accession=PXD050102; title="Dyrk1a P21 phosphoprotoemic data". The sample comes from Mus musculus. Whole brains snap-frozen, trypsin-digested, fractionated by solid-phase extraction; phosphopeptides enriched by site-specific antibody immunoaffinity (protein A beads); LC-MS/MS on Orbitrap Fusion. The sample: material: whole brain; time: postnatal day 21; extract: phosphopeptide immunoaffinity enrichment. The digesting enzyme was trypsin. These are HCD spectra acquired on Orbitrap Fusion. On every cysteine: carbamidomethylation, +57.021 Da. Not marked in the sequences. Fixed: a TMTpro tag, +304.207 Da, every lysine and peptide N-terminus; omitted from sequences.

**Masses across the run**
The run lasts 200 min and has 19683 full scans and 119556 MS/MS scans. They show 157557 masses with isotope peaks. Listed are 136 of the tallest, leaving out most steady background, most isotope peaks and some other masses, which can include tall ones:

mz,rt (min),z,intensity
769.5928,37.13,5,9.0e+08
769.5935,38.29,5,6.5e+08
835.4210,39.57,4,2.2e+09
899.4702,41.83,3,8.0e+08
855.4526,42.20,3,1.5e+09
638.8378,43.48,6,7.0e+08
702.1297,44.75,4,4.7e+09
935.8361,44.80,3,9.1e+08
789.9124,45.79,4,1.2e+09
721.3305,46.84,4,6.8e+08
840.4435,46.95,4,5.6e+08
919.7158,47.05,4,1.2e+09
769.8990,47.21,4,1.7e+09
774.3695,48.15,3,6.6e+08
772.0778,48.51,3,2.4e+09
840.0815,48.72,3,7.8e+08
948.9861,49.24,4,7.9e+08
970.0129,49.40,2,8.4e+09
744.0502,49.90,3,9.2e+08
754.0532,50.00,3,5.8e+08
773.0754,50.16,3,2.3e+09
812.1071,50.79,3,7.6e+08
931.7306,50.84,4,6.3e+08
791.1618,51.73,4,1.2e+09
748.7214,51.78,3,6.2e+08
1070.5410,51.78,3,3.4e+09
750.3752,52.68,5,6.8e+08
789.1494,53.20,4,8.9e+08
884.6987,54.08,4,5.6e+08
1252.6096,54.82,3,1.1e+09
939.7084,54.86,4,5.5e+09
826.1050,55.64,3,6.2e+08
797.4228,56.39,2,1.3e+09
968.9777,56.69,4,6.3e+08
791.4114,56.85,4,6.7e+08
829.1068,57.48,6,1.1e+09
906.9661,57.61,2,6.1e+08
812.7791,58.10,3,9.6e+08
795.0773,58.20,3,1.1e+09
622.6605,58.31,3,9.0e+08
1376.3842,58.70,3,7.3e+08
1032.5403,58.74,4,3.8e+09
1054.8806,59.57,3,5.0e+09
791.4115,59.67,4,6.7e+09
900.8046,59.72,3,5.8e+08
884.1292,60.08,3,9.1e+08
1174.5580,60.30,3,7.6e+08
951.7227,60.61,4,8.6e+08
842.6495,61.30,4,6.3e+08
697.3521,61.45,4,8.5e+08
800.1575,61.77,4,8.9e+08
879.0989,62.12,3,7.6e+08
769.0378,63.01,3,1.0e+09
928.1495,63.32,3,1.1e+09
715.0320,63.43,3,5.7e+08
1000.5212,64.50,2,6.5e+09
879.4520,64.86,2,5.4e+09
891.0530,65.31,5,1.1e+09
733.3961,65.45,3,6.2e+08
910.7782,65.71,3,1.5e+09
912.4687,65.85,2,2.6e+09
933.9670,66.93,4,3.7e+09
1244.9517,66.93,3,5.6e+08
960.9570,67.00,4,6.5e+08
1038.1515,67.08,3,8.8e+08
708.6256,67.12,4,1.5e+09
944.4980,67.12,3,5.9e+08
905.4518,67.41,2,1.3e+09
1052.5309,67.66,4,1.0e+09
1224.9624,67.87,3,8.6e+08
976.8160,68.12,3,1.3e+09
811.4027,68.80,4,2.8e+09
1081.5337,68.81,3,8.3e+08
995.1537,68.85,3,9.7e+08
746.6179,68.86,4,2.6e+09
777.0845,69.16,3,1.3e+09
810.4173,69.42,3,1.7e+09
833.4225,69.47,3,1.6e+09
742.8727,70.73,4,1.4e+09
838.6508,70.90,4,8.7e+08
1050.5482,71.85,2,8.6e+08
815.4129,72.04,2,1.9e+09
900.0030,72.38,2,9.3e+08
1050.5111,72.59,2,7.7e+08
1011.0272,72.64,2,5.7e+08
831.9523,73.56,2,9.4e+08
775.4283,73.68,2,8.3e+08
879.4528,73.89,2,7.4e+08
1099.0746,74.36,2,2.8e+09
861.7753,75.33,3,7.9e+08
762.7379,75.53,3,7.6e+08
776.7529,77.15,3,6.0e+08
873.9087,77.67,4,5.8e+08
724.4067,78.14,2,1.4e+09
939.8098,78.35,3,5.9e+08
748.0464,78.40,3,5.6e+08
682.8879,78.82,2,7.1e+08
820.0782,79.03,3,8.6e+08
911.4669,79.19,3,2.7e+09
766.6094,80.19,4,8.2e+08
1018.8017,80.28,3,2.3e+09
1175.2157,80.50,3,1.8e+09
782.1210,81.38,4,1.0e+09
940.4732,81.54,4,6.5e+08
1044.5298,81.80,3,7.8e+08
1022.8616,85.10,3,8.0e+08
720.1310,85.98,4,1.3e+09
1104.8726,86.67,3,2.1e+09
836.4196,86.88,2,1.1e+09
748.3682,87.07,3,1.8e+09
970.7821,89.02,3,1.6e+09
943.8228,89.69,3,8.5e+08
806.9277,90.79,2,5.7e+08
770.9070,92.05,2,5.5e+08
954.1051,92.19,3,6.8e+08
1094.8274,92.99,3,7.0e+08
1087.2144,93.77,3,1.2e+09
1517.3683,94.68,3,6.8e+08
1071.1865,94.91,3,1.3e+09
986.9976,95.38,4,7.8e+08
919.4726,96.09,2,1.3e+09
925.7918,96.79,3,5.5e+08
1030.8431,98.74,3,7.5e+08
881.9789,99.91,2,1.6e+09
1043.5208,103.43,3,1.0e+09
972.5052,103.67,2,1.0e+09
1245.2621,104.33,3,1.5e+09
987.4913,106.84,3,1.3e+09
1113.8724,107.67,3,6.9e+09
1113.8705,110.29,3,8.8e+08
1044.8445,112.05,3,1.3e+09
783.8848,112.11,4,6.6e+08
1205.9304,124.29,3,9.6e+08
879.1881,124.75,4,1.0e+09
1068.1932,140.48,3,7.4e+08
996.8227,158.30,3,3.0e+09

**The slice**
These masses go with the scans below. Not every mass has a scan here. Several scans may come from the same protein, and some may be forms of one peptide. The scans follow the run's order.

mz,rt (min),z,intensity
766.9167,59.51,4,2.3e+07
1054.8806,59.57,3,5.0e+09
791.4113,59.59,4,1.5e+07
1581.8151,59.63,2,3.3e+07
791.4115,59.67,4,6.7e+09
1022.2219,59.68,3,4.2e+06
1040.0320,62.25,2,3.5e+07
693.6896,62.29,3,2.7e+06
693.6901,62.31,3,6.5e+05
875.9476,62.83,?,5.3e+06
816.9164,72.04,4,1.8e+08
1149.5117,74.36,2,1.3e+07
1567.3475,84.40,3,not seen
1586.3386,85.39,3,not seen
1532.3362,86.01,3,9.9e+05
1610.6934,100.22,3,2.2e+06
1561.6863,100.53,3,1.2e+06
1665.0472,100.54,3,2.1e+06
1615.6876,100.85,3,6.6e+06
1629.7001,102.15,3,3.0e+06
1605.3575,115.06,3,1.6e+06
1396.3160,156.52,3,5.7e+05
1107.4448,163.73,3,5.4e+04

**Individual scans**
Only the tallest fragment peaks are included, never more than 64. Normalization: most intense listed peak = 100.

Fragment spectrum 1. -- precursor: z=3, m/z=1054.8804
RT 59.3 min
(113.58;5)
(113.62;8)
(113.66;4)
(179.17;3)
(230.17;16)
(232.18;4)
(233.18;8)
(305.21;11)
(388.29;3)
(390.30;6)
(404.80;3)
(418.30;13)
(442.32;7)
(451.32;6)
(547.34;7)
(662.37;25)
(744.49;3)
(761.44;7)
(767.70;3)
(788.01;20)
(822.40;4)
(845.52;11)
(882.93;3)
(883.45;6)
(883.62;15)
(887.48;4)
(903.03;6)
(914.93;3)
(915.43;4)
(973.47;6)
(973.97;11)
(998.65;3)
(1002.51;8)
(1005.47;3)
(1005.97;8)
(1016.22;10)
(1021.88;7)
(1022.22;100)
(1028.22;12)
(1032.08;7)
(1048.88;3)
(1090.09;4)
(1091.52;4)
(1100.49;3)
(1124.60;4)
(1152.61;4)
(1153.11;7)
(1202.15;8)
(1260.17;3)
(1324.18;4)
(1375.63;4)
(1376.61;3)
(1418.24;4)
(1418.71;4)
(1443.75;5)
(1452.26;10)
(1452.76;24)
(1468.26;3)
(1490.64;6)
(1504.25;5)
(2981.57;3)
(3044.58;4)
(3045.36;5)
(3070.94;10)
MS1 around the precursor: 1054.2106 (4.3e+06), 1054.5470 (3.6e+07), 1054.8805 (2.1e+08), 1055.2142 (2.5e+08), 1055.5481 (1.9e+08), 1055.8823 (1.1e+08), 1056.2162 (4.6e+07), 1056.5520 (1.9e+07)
Peptide candidates:
1. IEDVGS[Phospho]DEEDDSGKDKK (prob. 99%)
Protein: Heat shock protein HSP 90-beta (Hsp90ab1, P11499)
Interpreted peaks: 305.21 [whole tag] | 390.30 [a1] | 418.30 [b1] | 442.32 [y2 2+] | 451.32 [y1] | 547.34 [b2] | 662.37 [b3] | 744.49 [y5 2+] | 761.44 [b4] | 788.01 [y6 2+] | 845.52 [y7 2+] | 883.62 [y2] | 887.48 [b6-H3PO4] | 903.03 [y8 2+] | 998.65 [y3] | 1002.51 [b7-H3PO4] | 1022.22 [precursor-H3PO4 3+] | 1032.08 [y10 2+] | 1048.88 [precursor-H2O 3+] | 1091.52 [b15-H3PO4 2+] | 1100.49 [b7] | 1152.61 [y13-H3PO4 2+] | 1153.11 [y13-H3PO4 2+ iso1] | 1202.15 [y14-H3PO4 2+] | 1324.18 [y16-H3PO4 2+] | 1375.63 [b10-H3PO4] | 1490.64 [b11-H3PO4]

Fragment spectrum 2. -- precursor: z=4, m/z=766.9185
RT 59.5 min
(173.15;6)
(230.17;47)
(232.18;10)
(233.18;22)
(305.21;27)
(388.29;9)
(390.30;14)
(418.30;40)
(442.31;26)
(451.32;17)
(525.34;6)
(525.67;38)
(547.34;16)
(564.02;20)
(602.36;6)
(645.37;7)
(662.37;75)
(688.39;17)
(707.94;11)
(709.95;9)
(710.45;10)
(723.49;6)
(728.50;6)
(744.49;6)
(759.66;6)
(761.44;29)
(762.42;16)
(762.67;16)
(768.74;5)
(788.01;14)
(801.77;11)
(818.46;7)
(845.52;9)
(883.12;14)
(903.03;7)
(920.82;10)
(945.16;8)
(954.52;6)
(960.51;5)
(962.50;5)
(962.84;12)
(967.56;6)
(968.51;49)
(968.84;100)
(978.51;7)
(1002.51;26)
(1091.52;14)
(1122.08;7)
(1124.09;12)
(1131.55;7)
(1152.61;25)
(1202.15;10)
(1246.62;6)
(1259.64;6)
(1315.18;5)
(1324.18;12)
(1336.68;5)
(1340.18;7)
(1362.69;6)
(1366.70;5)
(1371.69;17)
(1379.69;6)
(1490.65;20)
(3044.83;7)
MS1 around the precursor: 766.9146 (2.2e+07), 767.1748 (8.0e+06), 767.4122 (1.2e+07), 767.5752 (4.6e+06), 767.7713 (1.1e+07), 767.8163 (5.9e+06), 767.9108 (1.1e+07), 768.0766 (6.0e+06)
Against scan 1, this peptide measures about 97.97 Da lighter. The peaks in common include that scan's b3, b4, y1, y2 2+, y5 2+, y6 2+, y7 2+ and y8 2+. Moved by the same mass: scan 1's b7 to 1002.51.
Peptide candidates:
1. IEDVGS[Dehydrated]DEEDDSGKDKK (prob. 80%)
2. IEDVGSD[Dehydrated]EEDDSGKDKK (prob. 5%)
3. anything else (prob. 15%)
Protein: Heat shock protein HSP 90-beta (Hsp90ab1, P11499)
Interpreted peaks for the first candidate: 305.21 [whole tag] | 390.30 [a1] | 418.30 [b1] | 442.31 [y2 2+] | 451.32 [y1] | 525.67 [y6 3+] | 547.34 [b2] | 564.02 [y7 3+] | 602.36 [y8 3+] | 645.37 [y9 3+] | 662.37 [b3] | 688.39 [y10 3+] | 744.49 [y5 2+] | 761.44 [b4] | 762.42 [precursor-H2O 4+] | 762.67 [precursor-NH3 4+] | 768.74 [y13 3+] | 788.01 [y6 2+] | 801.77 [y14 3+] | 818.46 [b5] | 845.52 [y7 2+] | 883.12 [y16 3+] | 903.03 [y8 2+] | 967.56 [y9 2+] | 1002.51 [b7] | 1091.52 [b15 2+] | 1124.09 [y12 2+] | 1131.55 [b8] | 1152.61 [y13 2+] | 1202.15 [y14 2+] | 1315.18 [y16-H2O 2+] | 1324.18 [y16 2+] | 1490.65 [b11]

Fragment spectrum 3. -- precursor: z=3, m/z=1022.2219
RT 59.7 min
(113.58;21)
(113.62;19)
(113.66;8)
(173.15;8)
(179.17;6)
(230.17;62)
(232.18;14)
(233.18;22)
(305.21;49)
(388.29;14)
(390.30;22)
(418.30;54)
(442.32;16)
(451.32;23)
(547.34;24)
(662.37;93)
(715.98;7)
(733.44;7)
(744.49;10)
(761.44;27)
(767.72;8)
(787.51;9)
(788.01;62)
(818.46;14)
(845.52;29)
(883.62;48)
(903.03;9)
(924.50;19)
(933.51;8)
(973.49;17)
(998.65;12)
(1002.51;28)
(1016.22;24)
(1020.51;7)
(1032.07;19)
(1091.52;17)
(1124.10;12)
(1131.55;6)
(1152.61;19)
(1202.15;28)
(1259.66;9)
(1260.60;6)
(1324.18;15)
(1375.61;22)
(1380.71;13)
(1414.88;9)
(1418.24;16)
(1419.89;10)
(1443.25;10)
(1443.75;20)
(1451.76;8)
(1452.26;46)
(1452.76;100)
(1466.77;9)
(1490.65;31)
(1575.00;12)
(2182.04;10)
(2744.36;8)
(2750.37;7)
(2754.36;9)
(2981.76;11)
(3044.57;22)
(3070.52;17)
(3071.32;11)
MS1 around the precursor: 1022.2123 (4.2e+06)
Against scan 1, the neutral mass is about 97.98 Da lighter. Shared peaks include that scan's y2, y2 2+, y3, y5 2+, y6 2+, y7 2+, y8 2+ and y10 2+. Shifted by that mass: scan 1's b7 to 1002.51.
Peptide candidates:
1. IEDVGS[Dehydrated]DEEDDSGKDKK (prob. 75%)
2. IEDVGSD[Dehydrated]EEDDSGKDKK (prob. 5%)
3. anything else (prob. 20%)
Protein: Heat shock protein HSP 90-beta (Hsp90ab1, P11499)
Interpreted peaks for the first candidate: 305.21 [whole tag] | 390.30 [a1] | 418.30 [b1] | 442.32 [y2 2+] | 451.32 [y1] | 547.34 [b2] | 662.37 [b3] | 715.98 [y4 2+] | 733.44 [a4] | 744.49 [y5 2+] | 761.44 [b4] | 788.01 [y6 2+] | 818.46 [b5] | 845.52 [y7 2+] | 883.62 [y2] | 903.03 [y8 2+] | 998.65 [y3] | 1002.51 [b7] | 1016.22 [precursor-H2O 3+] | 1032.07 [y10 2+] | 1091.52 [b15 2+] | 1124.10 [y12 2+] | 1131.55 [b8] | 1152.61 [y13 2+] | 1202.15 [y14 2+] | 1259.66 [y15 2+] | 1260.60 [b9] | 1324.18 [y16 2+] | 1375.61 [b10] | 1490.65 [b11] | 1575.00 [y6] | 2182.04 [b15]

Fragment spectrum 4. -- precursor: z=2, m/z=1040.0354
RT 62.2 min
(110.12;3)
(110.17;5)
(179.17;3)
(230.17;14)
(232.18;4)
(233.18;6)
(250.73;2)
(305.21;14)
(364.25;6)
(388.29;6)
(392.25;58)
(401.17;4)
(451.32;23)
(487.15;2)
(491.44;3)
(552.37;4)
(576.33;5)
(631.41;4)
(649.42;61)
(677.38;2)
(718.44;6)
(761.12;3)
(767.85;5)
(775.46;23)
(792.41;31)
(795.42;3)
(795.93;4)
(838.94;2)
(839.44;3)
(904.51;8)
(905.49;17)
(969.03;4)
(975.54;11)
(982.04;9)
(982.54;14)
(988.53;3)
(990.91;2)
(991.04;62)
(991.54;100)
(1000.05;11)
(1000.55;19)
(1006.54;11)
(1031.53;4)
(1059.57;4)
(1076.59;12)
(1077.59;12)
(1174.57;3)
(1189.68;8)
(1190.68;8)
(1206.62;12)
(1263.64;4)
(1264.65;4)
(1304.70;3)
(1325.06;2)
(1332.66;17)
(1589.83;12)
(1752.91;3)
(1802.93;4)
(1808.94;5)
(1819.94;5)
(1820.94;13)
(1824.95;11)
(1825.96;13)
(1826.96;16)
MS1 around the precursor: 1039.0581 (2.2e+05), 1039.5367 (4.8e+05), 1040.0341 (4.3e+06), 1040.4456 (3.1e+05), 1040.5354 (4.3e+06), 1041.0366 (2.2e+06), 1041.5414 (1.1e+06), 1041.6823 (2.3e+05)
Peptide candidates:
1. SPSTDITAEGS[Phospho]PTK (prob. 99%)
Protein: Potassium voltage-gated channel subfamily KQT member 5 (Kcnq5, Q9JK45)
Interpreted peaks: 305.21 [whole tag] | 364.25 [a1] | 392.25 [b1] | 401.17 [PSTD internal] | 451.32 [y1] | 552.37 [y2] | 576.33 [b3] | 631.41 [y3-H2O] | 649.42 [y3] | 677.38 [b4] | 718.44 [y4-H3PO4] | 775.46 [y5-H3PO4] | 792.41 [b5] | 795.42 [y13-H3PO4 2+] | 795.93 [y13-H3PO4 2+ iso1] | 904.51 [y6-H3PO4] | 905.49 [b6] | 975.54 [y7-H3PO4] | 988.53 [b7-H2O] | 991.04 [precursor-H3PO4 2+] | 991.54 [precursor-H3PO4 2+ iso1] | 1006.54 [b7] | 1031.53 [precursor-NH3 2+] | 1059.57 [b8-H2O] | 1076.59 [y8-H3PO4] | 1077.59 [y8-H3PO4 iso1] | 1174.57 [y8] | 1189.68 [y9-H3PO4] | 1190.68 [y9-H3PO4 iso1] | 1206.62 [b9] | 1263.64 [b10] | 1264.65 [b10 iso1] | 1304.70 [y10-H3PO4] | 1332.66 [b11-H3PO4] | 1589.83 [y13-H3PO4]

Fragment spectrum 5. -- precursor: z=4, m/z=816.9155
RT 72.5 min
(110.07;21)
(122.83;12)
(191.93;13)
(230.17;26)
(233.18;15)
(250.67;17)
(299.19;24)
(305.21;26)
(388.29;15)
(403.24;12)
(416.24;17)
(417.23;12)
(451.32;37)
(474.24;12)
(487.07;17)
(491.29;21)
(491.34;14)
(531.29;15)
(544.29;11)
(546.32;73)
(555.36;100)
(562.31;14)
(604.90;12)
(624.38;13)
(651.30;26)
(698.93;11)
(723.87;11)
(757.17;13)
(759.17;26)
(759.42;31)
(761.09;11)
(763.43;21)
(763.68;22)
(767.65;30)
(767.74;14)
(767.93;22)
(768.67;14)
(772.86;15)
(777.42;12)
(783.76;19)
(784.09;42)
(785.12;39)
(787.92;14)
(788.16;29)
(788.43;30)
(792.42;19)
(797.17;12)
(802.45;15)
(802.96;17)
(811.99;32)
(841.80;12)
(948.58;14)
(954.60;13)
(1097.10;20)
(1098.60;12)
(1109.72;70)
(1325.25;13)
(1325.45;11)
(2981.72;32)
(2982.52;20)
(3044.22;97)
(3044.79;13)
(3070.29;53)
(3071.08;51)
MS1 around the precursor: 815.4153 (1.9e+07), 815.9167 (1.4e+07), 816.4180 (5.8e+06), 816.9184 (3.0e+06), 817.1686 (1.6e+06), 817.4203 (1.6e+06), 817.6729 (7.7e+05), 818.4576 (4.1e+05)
Peptide candidates:
1. ATS[Phospho]PPHLDGTS[Phospho]NPESTVPEKK (prob. 50%)
2. ATS[Phospho]PPHLDGT[Phospho]SNPESTVPEKK (prob. 25%)
3. ATSPPHLDGT[Phospho]S[Phospho]NPESTVPEKK (prob. 5%)
4. anything else (prob. 20%)
Protein: Protein PML (Pml, Q60953)
Interpreted peaks for the first candidate: 110.07 [immonium H] | 305.21 [whole tag] | 451.32 [y1] | 546.32 [b3-H3PO4] | 555.36 [y4 2+] | 604.90 [y5 2+] | 698.93 [y7 2+] | 772.86 [b12-H3PO4 2+] | 792.42 [precursor-H3PO4 4+] | 811.99 [y9 2+] | 1109.72 [y4]

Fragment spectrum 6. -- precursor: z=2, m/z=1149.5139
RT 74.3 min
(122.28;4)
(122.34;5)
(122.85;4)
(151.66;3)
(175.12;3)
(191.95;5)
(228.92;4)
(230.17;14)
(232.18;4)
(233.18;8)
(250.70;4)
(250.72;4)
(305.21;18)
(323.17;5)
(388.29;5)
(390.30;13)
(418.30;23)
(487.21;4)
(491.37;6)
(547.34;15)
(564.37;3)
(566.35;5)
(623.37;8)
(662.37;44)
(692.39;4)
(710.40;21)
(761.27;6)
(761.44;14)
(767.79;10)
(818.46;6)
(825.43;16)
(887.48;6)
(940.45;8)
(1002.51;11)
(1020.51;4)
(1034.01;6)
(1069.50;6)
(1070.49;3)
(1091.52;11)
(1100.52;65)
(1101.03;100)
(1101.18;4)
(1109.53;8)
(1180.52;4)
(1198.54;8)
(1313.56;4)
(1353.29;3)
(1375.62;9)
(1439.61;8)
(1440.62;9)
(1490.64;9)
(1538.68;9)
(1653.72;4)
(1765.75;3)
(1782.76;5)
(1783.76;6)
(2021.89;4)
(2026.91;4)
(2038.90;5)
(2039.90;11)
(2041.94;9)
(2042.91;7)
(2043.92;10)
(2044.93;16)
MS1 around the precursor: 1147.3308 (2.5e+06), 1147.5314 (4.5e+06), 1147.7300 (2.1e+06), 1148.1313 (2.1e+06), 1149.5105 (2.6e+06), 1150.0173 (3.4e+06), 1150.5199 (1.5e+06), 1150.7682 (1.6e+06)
Relative to scan 1, this peptide measures about 864.61 Da lighter. Recurring here: scan 1's b1, b2, b3 and b4.
Peptide candidates:
1. IEDVGS[Phospho]DEEDDSGKD (prob. 99%)
Protein: Heat shock protein HSP 90-beta (Hsp90ab1, P11499)
Interpreted peaks: 305.21 [whole tag] | 390.30 [a1] | 418.30 [b1] | 547.34 [b2] | 566.35 [y2] | 623.37 [y3] | 662.37 [b3] | 692.39 [y4-H2O] | 710.40 [y4] | 761.44 [b4] | 818.46 [b5] | 825.43 [y5] | 887.48 [b6-H3PO4] | 940.45 [y6] | 1002.51 [b7-H3PO4] | 1034.01 [b14-H3PO4 2+] | 1069.50 [y7] | 1100.52 [precursor-H3PO4 2+] | 1101.03 [precursor-H3PO4 2+ iso1] | 1180.52 [y8-H2O] | 1198.54 [y8] | 1313.56 [y9] | 1375.62 [b10-H3PO4] | 1439.61 [y11-H3PO4] | 1440.62 [y11-H3PO4 iso1] | 1490.64 [b11-H3PO4] | 1538.68 [y12-H3PO4] | 1782.76 [y14-H3PO4] | 1783.76 [y14-H3PO4 iso1]

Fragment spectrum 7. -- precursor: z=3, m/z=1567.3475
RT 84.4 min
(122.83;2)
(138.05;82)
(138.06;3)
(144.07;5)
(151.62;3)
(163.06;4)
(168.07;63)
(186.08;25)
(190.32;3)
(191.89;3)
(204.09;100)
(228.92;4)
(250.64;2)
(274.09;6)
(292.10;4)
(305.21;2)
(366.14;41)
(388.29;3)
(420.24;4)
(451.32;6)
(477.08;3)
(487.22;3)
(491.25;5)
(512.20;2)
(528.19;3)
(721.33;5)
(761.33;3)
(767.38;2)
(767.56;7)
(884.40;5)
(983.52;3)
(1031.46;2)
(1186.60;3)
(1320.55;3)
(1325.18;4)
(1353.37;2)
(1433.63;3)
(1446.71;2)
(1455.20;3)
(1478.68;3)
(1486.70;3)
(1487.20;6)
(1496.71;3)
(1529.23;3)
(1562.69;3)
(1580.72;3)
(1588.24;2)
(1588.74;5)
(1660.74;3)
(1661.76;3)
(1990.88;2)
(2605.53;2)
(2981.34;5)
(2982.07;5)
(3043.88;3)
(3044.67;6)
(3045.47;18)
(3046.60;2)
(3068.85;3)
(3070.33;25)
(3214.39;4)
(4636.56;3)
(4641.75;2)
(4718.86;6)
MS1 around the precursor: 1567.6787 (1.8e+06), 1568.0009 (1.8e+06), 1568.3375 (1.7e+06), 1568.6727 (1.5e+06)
Peptide candidates:
1. DEGDYFCELQVSGANPM[Oxidation]SSNK plus an N-glycan near 1728 Da; its composition is open (prob. 90%)
Protein: Thy-1 membrane glycoprotein (Thy1, P01831)
Interpreted peaks: 138.05 [ox HexNAc fragment] | 144.07 [ox HexNAc fragment] | 168.07 [ox HexNAc-2H2O] | 186.08 [ox HexNAc-H2O] | 204.09 [ox HexNAc] | 305.21 [whole tag] | 366.14 [ox HexHexNAc] | 420.24 [b1] | 451.32 [y1] | 512.20 [ox HexHexNAcFuc] | 528.19 [ox Hex2HexNAc] | 721.33 [b4] | 884.40 [b5] | 983.52 [y6] | 1031.46 [b6] | 1320.55 [b8] | 1433.63 [b9] | 1486.70 [Y0 2+] | 1487.20 [Y0 2+ iso1] | 1588.24 [Y1 2+] | 1588.74 [Y1 2+ iso1] | 1660.74 [b11] | 1661.76 [b11 iso1]

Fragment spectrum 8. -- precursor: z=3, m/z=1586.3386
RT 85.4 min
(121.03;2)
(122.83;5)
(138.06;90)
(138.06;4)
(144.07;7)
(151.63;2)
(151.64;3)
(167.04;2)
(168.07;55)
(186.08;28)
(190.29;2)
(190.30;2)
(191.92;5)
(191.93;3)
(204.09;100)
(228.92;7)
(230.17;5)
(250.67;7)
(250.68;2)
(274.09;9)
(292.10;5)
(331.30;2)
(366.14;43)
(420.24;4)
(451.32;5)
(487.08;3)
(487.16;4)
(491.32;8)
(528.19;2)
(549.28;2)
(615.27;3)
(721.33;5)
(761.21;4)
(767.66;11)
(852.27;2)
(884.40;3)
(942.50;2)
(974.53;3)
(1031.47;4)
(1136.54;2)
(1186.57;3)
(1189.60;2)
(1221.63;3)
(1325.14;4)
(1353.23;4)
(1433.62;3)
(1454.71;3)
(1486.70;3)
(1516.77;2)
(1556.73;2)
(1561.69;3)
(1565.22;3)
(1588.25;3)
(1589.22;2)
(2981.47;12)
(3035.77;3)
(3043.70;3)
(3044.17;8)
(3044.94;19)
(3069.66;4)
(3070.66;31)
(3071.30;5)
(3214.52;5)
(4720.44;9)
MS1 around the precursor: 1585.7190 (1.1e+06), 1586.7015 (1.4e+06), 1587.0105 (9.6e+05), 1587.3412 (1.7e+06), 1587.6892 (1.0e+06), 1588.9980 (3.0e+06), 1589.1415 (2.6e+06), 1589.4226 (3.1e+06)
Peptide candidates:
1. DEGDYFCELQVSGANPM[Oxidation]SSNK carrying about 1785 Da of N-glycan of unsettled composition (prob. 90%)
Protein: Thy-1 membrane glycoprotein (Thy1, P01831)
Interpreted peaks: 138.06 [ox HexNAc fragment] | 144.07 [ox HexNAc fragment] | 168.07 [ox HexNAc-2H2O] | 186.08 [ox HexNAc-H2O] | 204.09 [ox HexNAc] | 366.14 [ox HexHexNAc] | 420.24 [b1] | 451.32 [y1] | 528.19 [ox Hex2HexNAc] | 549.28 [b2] | 721.33 [b4] | 884.40 [b5] | 1031.47 [b6] | 1433.62 [b9] | 1486.70 [Y0 2+] | 1561.69 [b10] | 1588.25 [Y1 2+]

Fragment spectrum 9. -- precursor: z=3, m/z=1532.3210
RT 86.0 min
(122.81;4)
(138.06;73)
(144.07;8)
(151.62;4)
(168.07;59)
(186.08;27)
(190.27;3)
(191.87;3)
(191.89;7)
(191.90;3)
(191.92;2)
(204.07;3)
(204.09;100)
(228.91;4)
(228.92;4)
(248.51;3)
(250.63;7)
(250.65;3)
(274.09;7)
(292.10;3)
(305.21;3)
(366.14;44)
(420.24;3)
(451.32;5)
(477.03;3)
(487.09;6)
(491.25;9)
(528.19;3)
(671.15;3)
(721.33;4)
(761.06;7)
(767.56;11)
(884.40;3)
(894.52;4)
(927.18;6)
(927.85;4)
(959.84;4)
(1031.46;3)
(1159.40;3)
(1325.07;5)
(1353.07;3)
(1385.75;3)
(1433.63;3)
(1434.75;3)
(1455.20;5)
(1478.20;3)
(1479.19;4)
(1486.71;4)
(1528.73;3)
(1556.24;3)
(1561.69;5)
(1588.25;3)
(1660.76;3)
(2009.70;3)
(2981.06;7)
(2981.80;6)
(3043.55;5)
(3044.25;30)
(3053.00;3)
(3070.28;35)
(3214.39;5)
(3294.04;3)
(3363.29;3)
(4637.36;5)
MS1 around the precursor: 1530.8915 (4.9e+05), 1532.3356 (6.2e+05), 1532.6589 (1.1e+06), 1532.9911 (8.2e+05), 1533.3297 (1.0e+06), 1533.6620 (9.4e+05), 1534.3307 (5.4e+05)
Peptide candidates:
1. DEGDYFCELQVSGANPM[Oxidation]SSNK plus an N-glycan near 1623 Da; its composition is open (prob. 90%)
Protein: Thy-1 membrane glycoprotein (Thy1, P01831)
Interpreted peaks: 138.06 [ox HexNAc fragment] | 144.07 [ox HexNAc fragment] | 168.07 [ox HexNAc-2H2O] | 186.08 [ox HexNAc-H2O] | 204.09 [ox HexNAc] | 305.21 [whole tag] | 366.14 [ox HexHexNAc] | 420.24 [b1] | 451.32 [y1] | 528.19 [ox Hex2HexNAc] | 721.33 [b4] | 884.40 [b5] | 1031.46 [b6] | 1433.63 [b9] | 1486.71 [Y0 2+] | 1561.69 [b10] | 1588.25 [Y1 2+] | 1660.76 [b11]

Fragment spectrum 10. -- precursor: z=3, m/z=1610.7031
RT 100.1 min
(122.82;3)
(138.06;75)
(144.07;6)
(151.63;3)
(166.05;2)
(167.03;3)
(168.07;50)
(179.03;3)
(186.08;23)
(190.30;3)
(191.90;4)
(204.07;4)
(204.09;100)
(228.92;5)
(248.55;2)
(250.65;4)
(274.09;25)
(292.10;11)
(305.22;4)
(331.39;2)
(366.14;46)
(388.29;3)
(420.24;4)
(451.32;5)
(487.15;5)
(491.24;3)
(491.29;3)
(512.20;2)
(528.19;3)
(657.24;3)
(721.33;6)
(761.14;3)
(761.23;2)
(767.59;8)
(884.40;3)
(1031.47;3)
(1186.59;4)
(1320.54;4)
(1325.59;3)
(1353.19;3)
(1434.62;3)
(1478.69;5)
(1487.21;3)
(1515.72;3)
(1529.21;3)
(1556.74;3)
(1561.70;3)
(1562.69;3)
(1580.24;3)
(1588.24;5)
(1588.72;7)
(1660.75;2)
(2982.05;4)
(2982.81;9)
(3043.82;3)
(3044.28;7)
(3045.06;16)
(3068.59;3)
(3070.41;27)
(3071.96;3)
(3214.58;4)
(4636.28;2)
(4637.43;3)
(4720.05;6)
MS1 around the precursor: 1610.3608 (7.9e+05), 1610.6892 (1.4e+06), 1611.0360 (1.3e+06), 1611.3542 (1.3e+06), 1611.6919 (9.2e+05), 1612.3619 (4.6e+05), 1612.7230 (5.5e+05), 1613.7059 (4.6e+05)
Peptide candidates:
1. DEGDYFCELQVSGANPMSSNK with an N-glycan of about 1874 Da, composition not settled (prob. 90%)
Protein: Thy-1 membrane glycoprotein (Thy1, P01831)
Interpreted peaks: 138.06 [ox HexNAc fragment] | 144.07 [ox HexNAc fragment] | 168.07 [ox HexNAc-2H2O] | 186.08 [ox HexNAc-H2O] | 204.09 [ox HexNAc] | 305.22 [whole tag] | 366.14 [ox HexHexNAc] | 420.24 [b1] | 451.32 [y1] | 512.20 [ox HexHexNAcFuc] | 528.19 [ox Hex2HexNAc] | 721.33 [b4] | 884.40 [b5] | 1031.47 [b6] | 1320.54 [b8] | 1478.69 [Y0 2+] | 1580.24 [Y1 2+] | 1660.75 [b11]

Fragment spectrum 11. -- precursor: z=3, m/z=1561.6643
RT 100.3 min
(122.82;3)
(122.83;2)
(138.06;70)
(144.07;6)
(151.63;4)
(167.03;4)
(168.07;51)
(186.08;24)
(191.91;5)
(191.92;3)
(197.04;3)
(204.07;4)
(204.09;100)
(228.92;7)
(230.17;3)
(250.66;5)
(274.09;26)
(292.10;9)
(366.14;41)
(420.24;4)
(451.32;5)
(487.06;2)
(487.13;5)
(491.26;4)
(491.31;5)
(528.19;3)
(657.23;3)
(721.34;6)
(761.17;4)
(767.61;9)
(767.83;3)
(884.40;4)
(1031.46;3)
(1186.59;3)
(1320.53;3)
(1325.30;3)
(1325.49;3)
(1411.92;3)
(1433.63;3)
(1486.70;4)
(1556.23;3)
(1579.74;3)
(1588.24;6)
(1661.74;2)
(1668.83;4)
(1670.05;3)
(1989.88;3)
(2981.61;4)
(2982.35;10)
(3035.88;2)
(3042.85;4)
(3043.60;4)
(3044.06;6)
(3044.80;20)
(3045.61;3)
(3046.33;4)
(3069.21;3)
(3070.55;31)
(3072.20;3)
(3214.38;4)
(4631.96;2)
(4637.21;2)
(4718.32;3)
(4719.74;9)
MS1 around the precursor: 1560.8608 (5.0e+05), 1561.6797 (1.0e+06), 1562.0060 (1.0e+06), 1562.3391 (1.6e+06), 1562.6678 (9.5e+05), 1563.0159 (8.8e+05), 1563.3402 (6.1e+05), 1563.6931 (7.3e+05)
Peptide candidates:
1. DEGDYFCELQVSGANPM[Oxidation]SSN[Glycan:HexNAc3Hex5NeuAc1]K (prob. 90%)
Protein: Thy-1 membrane glycoprotein (Thy1, P01831)
Interpreted peaks: 138.06 [ox HexNAc fragment] | 144.07 [ox HexNAc fragment] | 168.07 [ox HexNAc-2H2O] | 186.08 [ox HexNAc-H2O] | 204.09 [ox HexNAc] | 274.09 [ox NeuAc-H2O] | 292.10 [ox NeuAc] | 366.14 [ox HexHexNAc] | 420.24 [b1] | 451.32 [y1] | 528.19 [ox Hex2HexNAc] | 657.23 [ox HexHexNAcNeuAc] | 721.34 [b4] | 884.40 [b5] | 1031.46 [b6] | 1320.53 [b8] | 1433.63 [b9] | 1486.70 [Y0 2+] | 1588.24 [Y1 2+] | 1989.88 [b15]

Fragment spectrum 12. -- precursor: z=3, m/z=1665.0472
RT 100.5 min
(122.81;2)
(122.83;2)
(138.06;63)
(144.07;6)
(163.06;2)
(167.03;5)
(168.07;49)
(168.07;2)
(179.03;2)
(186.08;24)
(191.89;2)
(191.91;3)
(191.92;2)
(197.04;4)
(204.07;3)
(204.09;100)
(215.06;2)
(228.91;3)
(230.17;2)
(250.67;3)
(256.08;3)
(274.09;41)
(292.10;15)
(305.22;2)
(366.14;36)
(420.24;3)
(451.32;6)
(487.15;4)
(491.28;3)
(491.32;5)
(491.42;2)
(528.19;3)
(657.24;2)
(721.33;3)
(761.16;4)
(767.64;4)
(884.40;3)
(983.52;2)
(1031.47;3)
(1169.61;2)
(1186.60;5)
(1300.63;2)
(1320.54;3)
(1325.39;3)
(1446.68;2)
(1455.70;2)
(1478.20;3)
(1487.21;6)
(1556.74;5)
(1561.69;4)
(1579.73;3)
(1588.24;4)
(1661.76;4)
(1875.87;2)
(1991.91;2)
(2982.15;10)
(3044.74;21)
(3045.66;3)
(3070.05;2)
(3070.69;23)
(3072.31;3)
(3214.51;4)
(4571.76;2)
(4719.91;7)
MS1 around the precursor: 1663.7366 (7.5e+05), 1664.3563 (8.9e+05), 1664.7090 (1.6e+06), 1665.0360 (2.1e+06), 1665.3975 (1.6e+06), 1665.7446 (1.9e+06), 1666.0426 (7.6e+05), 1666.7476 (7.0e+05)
Peptide candidates: no confident match

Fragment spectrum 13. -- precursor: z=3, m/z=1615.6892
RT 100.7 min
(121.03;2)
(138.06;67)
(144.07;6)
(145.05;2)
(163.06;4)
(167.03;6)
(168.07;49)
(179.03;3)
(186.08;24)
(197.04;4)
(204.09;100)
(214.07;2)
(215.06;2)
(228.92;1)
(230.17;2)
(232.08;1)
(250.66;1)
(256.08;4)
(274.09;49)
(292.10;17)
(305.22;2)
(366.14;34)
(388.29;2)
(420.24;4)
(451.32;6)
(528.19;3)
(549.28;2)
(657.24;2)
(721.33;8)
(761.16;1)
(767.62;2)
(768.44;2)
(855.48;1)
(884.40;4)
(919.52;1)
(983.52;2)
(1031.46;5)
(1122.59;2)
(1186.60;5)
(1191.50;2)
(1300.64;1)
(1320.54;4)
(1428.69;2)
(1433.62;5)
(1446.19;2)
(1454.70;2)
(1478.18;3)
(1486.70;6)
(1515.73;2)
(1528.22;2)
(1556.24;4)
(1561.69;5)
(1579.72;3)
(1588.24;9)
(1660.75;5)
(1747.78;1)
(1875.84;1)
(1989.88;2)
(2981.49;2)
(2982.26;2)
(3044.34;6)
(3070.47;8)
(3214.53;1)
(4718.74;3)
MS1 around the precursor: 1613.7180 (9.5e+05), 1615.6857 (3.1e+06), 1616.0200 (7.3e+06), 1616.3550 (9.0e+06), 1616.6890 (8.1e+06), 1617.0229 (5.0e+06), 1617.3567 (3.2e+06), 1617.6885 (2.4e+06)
Peptide candidates:
1. DEGDYFCELQVSGANPM[Oxidation]SSN[Glycan:HexNAc3Hex6NeuAc1]K (prob. 90%)
Protein: Thy-1 membrane glycoprotein (Thy1, P01831)
Interpreted peaks: 138.06 [ox HexNAc fragment] | 144.07 [ox HexNAc fragment] | 168.07 [ox HexNAc-2H2O] | 186.08 [ox HexNAc-H2O] | 204.09 [ox HexNAc] | 274.09 [ox NeuAc-H2O] | 292.10 [ox NeuAc] | 305.22 [whole tag] | 366.14 [ox HexHexNAc] | 420.24 [b1] | 451.32 [y1] | 528.19 [ox Hex2HexNAc] | 549.28 [b2] | 657.24 [ox HexHexNAcNeuAc] | 721.33 [b4] | 884.40 [b5] | 919.52 [y6-CH4SO] | 983.52 [y6] | 1031.46 [b6] | 1191.50 [b7] | 1320.54 [b8] | 1433.62 [b9] | 1486.70 [Y0 2+] | 1561.69 [b10] | 1588.24 [Y1 2+] | 1660.75 [b11] | 1747.78 [b12] | 1875.84 [b14] | 1989.88 [b15]

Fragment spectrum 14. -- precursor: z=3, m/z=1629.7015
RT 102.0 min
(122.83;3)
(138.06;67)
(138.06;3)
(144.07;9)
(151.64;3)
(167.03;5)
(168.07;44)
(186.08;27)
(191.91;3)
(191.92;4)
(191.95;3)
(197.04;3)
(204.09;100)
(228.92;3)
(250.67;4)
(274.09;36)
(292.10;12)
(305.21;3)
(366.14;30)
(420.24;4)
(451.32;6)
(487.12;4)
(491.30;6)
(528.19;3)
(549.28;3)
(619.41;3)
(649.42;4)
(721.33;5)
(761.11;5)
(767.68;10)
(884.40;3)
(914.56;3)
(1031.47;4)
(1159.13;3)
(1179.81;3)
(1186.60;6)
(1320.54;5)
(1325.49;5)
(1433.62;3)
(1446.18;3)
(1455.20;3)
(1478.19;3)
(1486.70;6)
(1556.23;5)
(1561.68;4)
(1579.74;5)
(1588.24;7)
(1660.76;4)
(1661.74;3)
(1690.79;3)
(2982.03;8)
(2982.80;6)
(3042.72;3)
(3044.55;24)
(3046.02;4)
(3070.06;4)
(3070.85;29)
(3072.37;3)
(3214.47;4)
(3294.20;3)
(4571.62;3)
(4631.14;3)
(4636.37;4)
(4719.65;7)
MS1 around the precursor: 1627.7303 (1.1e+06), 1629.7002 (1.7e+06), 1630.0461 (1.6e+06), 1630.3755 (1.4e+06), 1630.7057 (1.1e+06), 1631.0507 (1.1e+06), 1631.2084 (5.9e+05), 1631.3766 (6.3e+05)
Peptide candidates:
1. DEGDYFCELQVSGANPM[Oxidation]SSN[Glycan:HexNAc4Hex5NeuAc1]K via the M+1 peak (prob. 90%)
Protein: Thy-1 membrane glycoprotein (Thy1, P01831)
Interpreted peaks: 138.06 [ox HexNAc fragment] | 144.07 [ox HexNAc fragment] | 168.07 [ox HexNAc-2H2O] | 186.08 [ox HexNAc-H2O] | 204.09 [ox HexNAc] | 274.09 [ox NeuAc-H2O] | 292.10 [ox NeuAc] | 305.21 [whole tag] | 366.14 [ox HexHexNAc] | 420.24 [b1] | 451.32 [y1] | 528.19 [ox Hex2HexNAc] | 549.28 [b2] | 721.33 [b4] | 884.40 [b5] | 1031.47 [b6] | 1320.54 [b8] | 1433.62 [b9] | 1486.70 [Y0 2+] | 1561.68 [b10] | 1588.24 [Y1 2+] | 1660.76 [b11]

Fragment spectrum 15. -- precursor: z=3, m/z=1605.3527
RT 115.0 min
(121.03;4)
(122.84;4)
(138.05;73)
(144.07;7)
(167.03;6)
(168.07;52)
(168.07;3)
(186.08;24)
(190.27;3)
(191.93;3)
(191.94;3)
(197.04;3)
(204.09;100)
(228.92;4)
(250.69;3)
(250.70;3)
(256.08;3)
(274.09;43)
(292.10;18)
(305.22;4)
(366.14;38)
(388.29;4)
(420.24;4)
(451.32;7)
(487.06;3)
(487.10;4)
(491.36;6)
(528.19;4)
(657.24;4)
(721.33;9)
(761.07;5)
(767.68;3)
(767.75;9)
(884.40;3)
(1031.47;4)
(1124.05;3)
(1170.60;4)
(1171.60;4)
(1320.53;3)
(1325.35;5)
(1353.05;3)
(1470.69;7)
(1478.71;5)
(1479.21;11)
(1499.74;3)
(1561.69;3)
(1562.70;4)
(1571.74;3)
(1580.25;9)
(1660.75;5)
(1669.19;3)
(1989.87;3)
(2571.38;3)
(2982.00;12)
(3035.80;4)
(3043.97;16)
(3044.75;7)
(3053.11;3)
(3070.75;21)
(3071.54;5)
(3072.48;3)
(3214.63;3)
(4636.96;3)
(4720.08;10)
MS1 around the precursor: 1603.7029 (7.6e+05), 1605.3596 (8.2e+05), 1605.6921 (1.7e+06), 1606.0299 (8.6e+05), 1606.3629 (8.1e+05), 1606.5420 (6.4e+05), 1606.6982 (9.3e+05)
Peptide candidates:
1. DEGDYFCELQVSGANPMSSNK with an N-glycan of about 1858 Da, composition not settled (prob. 90%)
Protein: Thy-1 membrane glycoprotein (Thy1, P01831)
Interpreted peaks: 138.05 [ox HexNAc fragment] | 144.07 [ox HexNAc fragment] | 168.07 [ox HexNAc-2H2O] | 186.08 [ox HexNAc-H2O] | 204.09 [ox HexNAc] | 305.22 [whole tag] | 366.14 [ox HexHexNAc] | 420.24 [b1] | 451.32 [y1] | 528.19 [ox Hex2HexNAc] | 721.33 [b4] | 884.40 [b5] | 1031.47 [b6] | 1320.53 [b8] | 1478.71 [Y0 2+] | 1479.21 [Y0 2+ iso1] | 1561.69 [b10] | 1580.25 [Y1 2+] | 1660.75 [b11] | 1989.87 [b15]

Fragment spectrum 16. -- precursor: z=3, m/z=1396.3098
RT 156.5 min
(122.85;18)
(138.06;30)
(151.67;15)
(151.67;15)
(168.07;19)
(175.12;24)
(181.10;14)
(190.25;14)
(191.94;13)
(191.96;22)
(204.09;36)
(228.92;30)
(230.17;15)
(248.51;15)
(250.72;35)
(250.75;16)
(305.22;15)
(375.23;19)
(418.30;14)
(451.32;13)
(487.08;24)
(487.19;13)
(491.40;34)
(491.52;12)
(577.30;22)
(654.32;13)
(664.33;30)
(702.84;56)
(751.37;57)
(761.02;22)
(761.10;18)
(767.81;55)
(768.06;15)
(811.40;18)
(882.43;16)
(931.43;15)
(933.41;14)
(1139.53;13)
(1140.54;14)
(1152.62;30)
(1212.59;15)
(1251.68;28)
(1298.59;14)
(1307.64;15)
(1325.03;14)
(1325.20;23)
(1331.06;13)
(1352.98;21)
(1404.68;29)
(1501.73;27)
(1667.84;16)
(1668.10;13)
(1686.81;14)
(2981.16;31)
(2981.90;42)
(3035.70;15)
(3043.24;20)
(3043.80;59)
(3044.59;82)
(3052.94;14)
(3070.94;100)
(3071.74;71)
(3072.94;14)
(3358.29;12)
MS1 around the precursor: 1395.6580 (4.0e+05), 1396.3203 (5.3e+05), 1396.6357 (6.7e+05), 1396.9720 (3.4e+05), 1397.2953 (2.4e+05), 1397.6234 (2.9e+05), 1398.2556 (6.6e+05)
Peptide candidates:
1. LFITDEEVGAEETETDTFDGT[Phospho]PPPAGEAAFSSDSLR via the M+1 peak (prob. 55%)
2. LFITDEEVGAEET[Phospho]ETDTFDGTPPPAGEAAFSSDSLR via the M+1 peak (prob. 15%)
3. LFITDEEVGAEETET[Phospho]DTFDGTPPPAGEAAFSSDSLR via the M+1 peak (prob. 10%)
4. LFITDEEVGAEETETDT[Phospho]FDGTPPPAGEAAFSSDSLR via the M+1 peak (prob. 10%)
Protein: Potassium voltage-gated channel subfamily KQT member 5 (Kcnq5, Q9JK45)
Interpreted peaks for the first candidate: 175.12 [y1] | 305.22 [whole tag] | 375.23 [y3] | 418.30 [b1] | 577.30 [y5] | 654.32 [y13 2+] | 664.33 [y6] | 702.84 [y14 2+] | 751.37 [y15 2+] | 811.40 [y7] | 882.43 [y8] | 1139.53 [y11] | 1152.62 [b7] | 1251.68 [b8] | 1307.64 [y13] | 1331.06 [y25-NH3 2+] | 1404.68 [y14] | 1501.73 [y15]

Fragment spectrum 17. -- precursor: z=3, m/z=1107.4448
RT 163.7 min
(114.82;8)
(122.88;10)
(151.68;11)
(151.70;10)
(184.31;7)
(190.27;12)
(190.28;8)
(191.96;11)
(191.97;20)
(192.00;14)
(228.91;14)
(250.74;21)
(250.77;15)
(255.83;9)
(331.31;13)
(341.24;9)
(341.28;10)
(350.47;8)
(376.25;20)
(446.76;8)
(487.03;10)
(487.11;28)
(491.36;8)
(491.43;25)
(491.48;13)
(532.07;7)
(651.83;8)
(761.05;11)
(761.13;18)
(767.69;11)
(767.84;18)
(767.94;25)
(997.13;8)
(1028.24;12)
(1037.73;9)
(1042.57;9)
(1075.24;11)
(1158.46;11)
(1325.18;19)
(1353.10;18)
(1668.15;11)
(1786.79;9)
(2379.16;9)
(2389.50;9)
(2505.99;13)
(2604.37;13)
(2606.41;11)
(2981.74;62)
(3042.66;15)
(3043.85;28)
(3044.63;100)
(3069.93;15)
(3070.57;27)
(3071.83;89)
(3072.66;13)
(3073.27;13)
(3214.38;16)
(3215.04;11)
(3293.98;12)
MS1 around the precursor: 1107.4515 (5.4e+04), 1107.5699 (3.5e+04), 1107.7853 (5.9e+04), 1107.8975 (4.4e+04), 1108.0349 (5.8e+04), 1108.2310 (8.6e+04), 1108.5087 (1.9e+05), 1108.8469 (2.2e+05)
Peptide candidates: not identified

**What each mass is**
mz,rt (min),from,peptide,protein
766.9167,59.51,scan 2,IEDVGS[Dehydrated]DEEDDSGKDKK (site uncertain),Hsp90ab1
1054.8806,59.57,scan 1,IEDVGS[Phospho]DEEDDSGKDKK,Hsp90ab1
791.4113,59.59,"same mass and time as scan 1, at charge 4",IEDVGS[Phospho]DEEDDSGKDKK,Hsp90ab1
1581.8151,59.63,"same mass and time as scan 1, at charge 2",IEDVGS[Phospho]DEEDDSGKDKK,Hsp90ab1
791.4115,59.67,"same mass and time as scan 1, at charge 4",IEDVGS[Phospho]DEEDDSGKDKK,Hsp90ab1
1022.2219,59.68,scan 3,IEDVGS[Dehydrated]DEEDDSGKDKK (site uncertain),Hsp90ab1
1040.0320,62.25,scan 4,SPSTDITAEGS[Phospho]PTK,Kcnq5
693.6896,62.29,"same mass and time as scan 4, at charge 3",SPSTDITAEGS[Phospho]PTK,Kcnq5
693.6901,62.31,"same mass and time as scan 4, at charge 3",SPSTDITAEGS[Phospho]PTK,Kcnq5
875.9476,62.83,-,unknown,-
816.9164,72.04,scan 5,ATS[Phospho]PPHLDGTS[Phospho]NPESTVPEKK (site uncertain),Pml
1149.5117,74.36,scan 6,IEDVGS[Phospho]DEEDDSGKD,Hsp90ab1
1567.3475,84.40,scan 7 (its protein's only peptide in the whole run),DEGDYFCELQVSGANPM[Oxidation]SSNK carrying about 1728 Da of N-glycan of unsettled composition,Thy1 (rests on one peptide)
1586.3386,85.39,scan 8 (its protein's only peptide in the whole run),DEGDYFCELQVSGANPM[Oxidation]SSNK plus an N-glycan near 1785 Da; its composition is open,Thy1 (rests on one peptide)
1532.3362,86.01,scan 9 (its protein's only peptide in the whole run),DEGDYFCELQVSGANPM[Oxidation]SSNK carrying about 1623 Da of N-glycan of unsettled composition,Thy1 (rests on one peptide)
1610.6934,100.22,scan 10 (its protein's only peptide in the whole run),DEGDYFCELQVSGANPMSSNK plus an N-glycan near 1874 Da; its composition is open,Thy1 (rests on one peptide)
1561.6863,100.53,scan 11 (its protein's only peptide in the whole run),DEGDYFCELQVSGANPM[Oxidation]SSN[Glycan:HexNAc3Hex5NeuAc1]K,Thy1 (rests on one peptide)
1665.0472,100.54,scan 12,unknown,-
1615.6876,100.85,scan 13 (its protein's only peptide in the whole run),DEGDYFCELQVSGANPM[Oxidation]SSN[Glycan:HexNAc3Hex6NeuAc1]K,Thy1 (rests on one peptide)
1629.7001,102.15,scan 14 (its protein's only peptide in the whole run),DEGDYFCELQVSGANPM[Oxidation]SSN[Glycan:HexNAc4Hex5NeuAc1]K via the M+1 peak,Thy1 (rests on one peptide)
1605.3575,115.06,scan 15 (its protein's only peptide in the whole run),"DEGDYFCELQVSGANPMSSNK, glycosylated (about 1858 Da of glycan, composition uncertain)",Thy1 (rests on one peptide)
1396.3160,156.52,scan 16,LFITDEEVGAEETETDTFDGT[Phospho]PPPAGEAAFSSDSLR via the M+1 peak (site uncertain),Kcnq5
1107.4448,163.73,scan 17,unknown,-

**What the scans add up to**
- Scans 1, 2, 3 and 6: 2 peptides of Heat shock protein HSP 90-beta (Hsp90ab1, P11499). These scans cover residues 250-266 of its 724 residues.
- Scans 4 and 16: 2 peptides of Potassium voltage-gated channel subfamily KQT member 5 (Kcnq5, Q9JK45). These scans cover residues 448-461 and 870-905 of its 933 residues.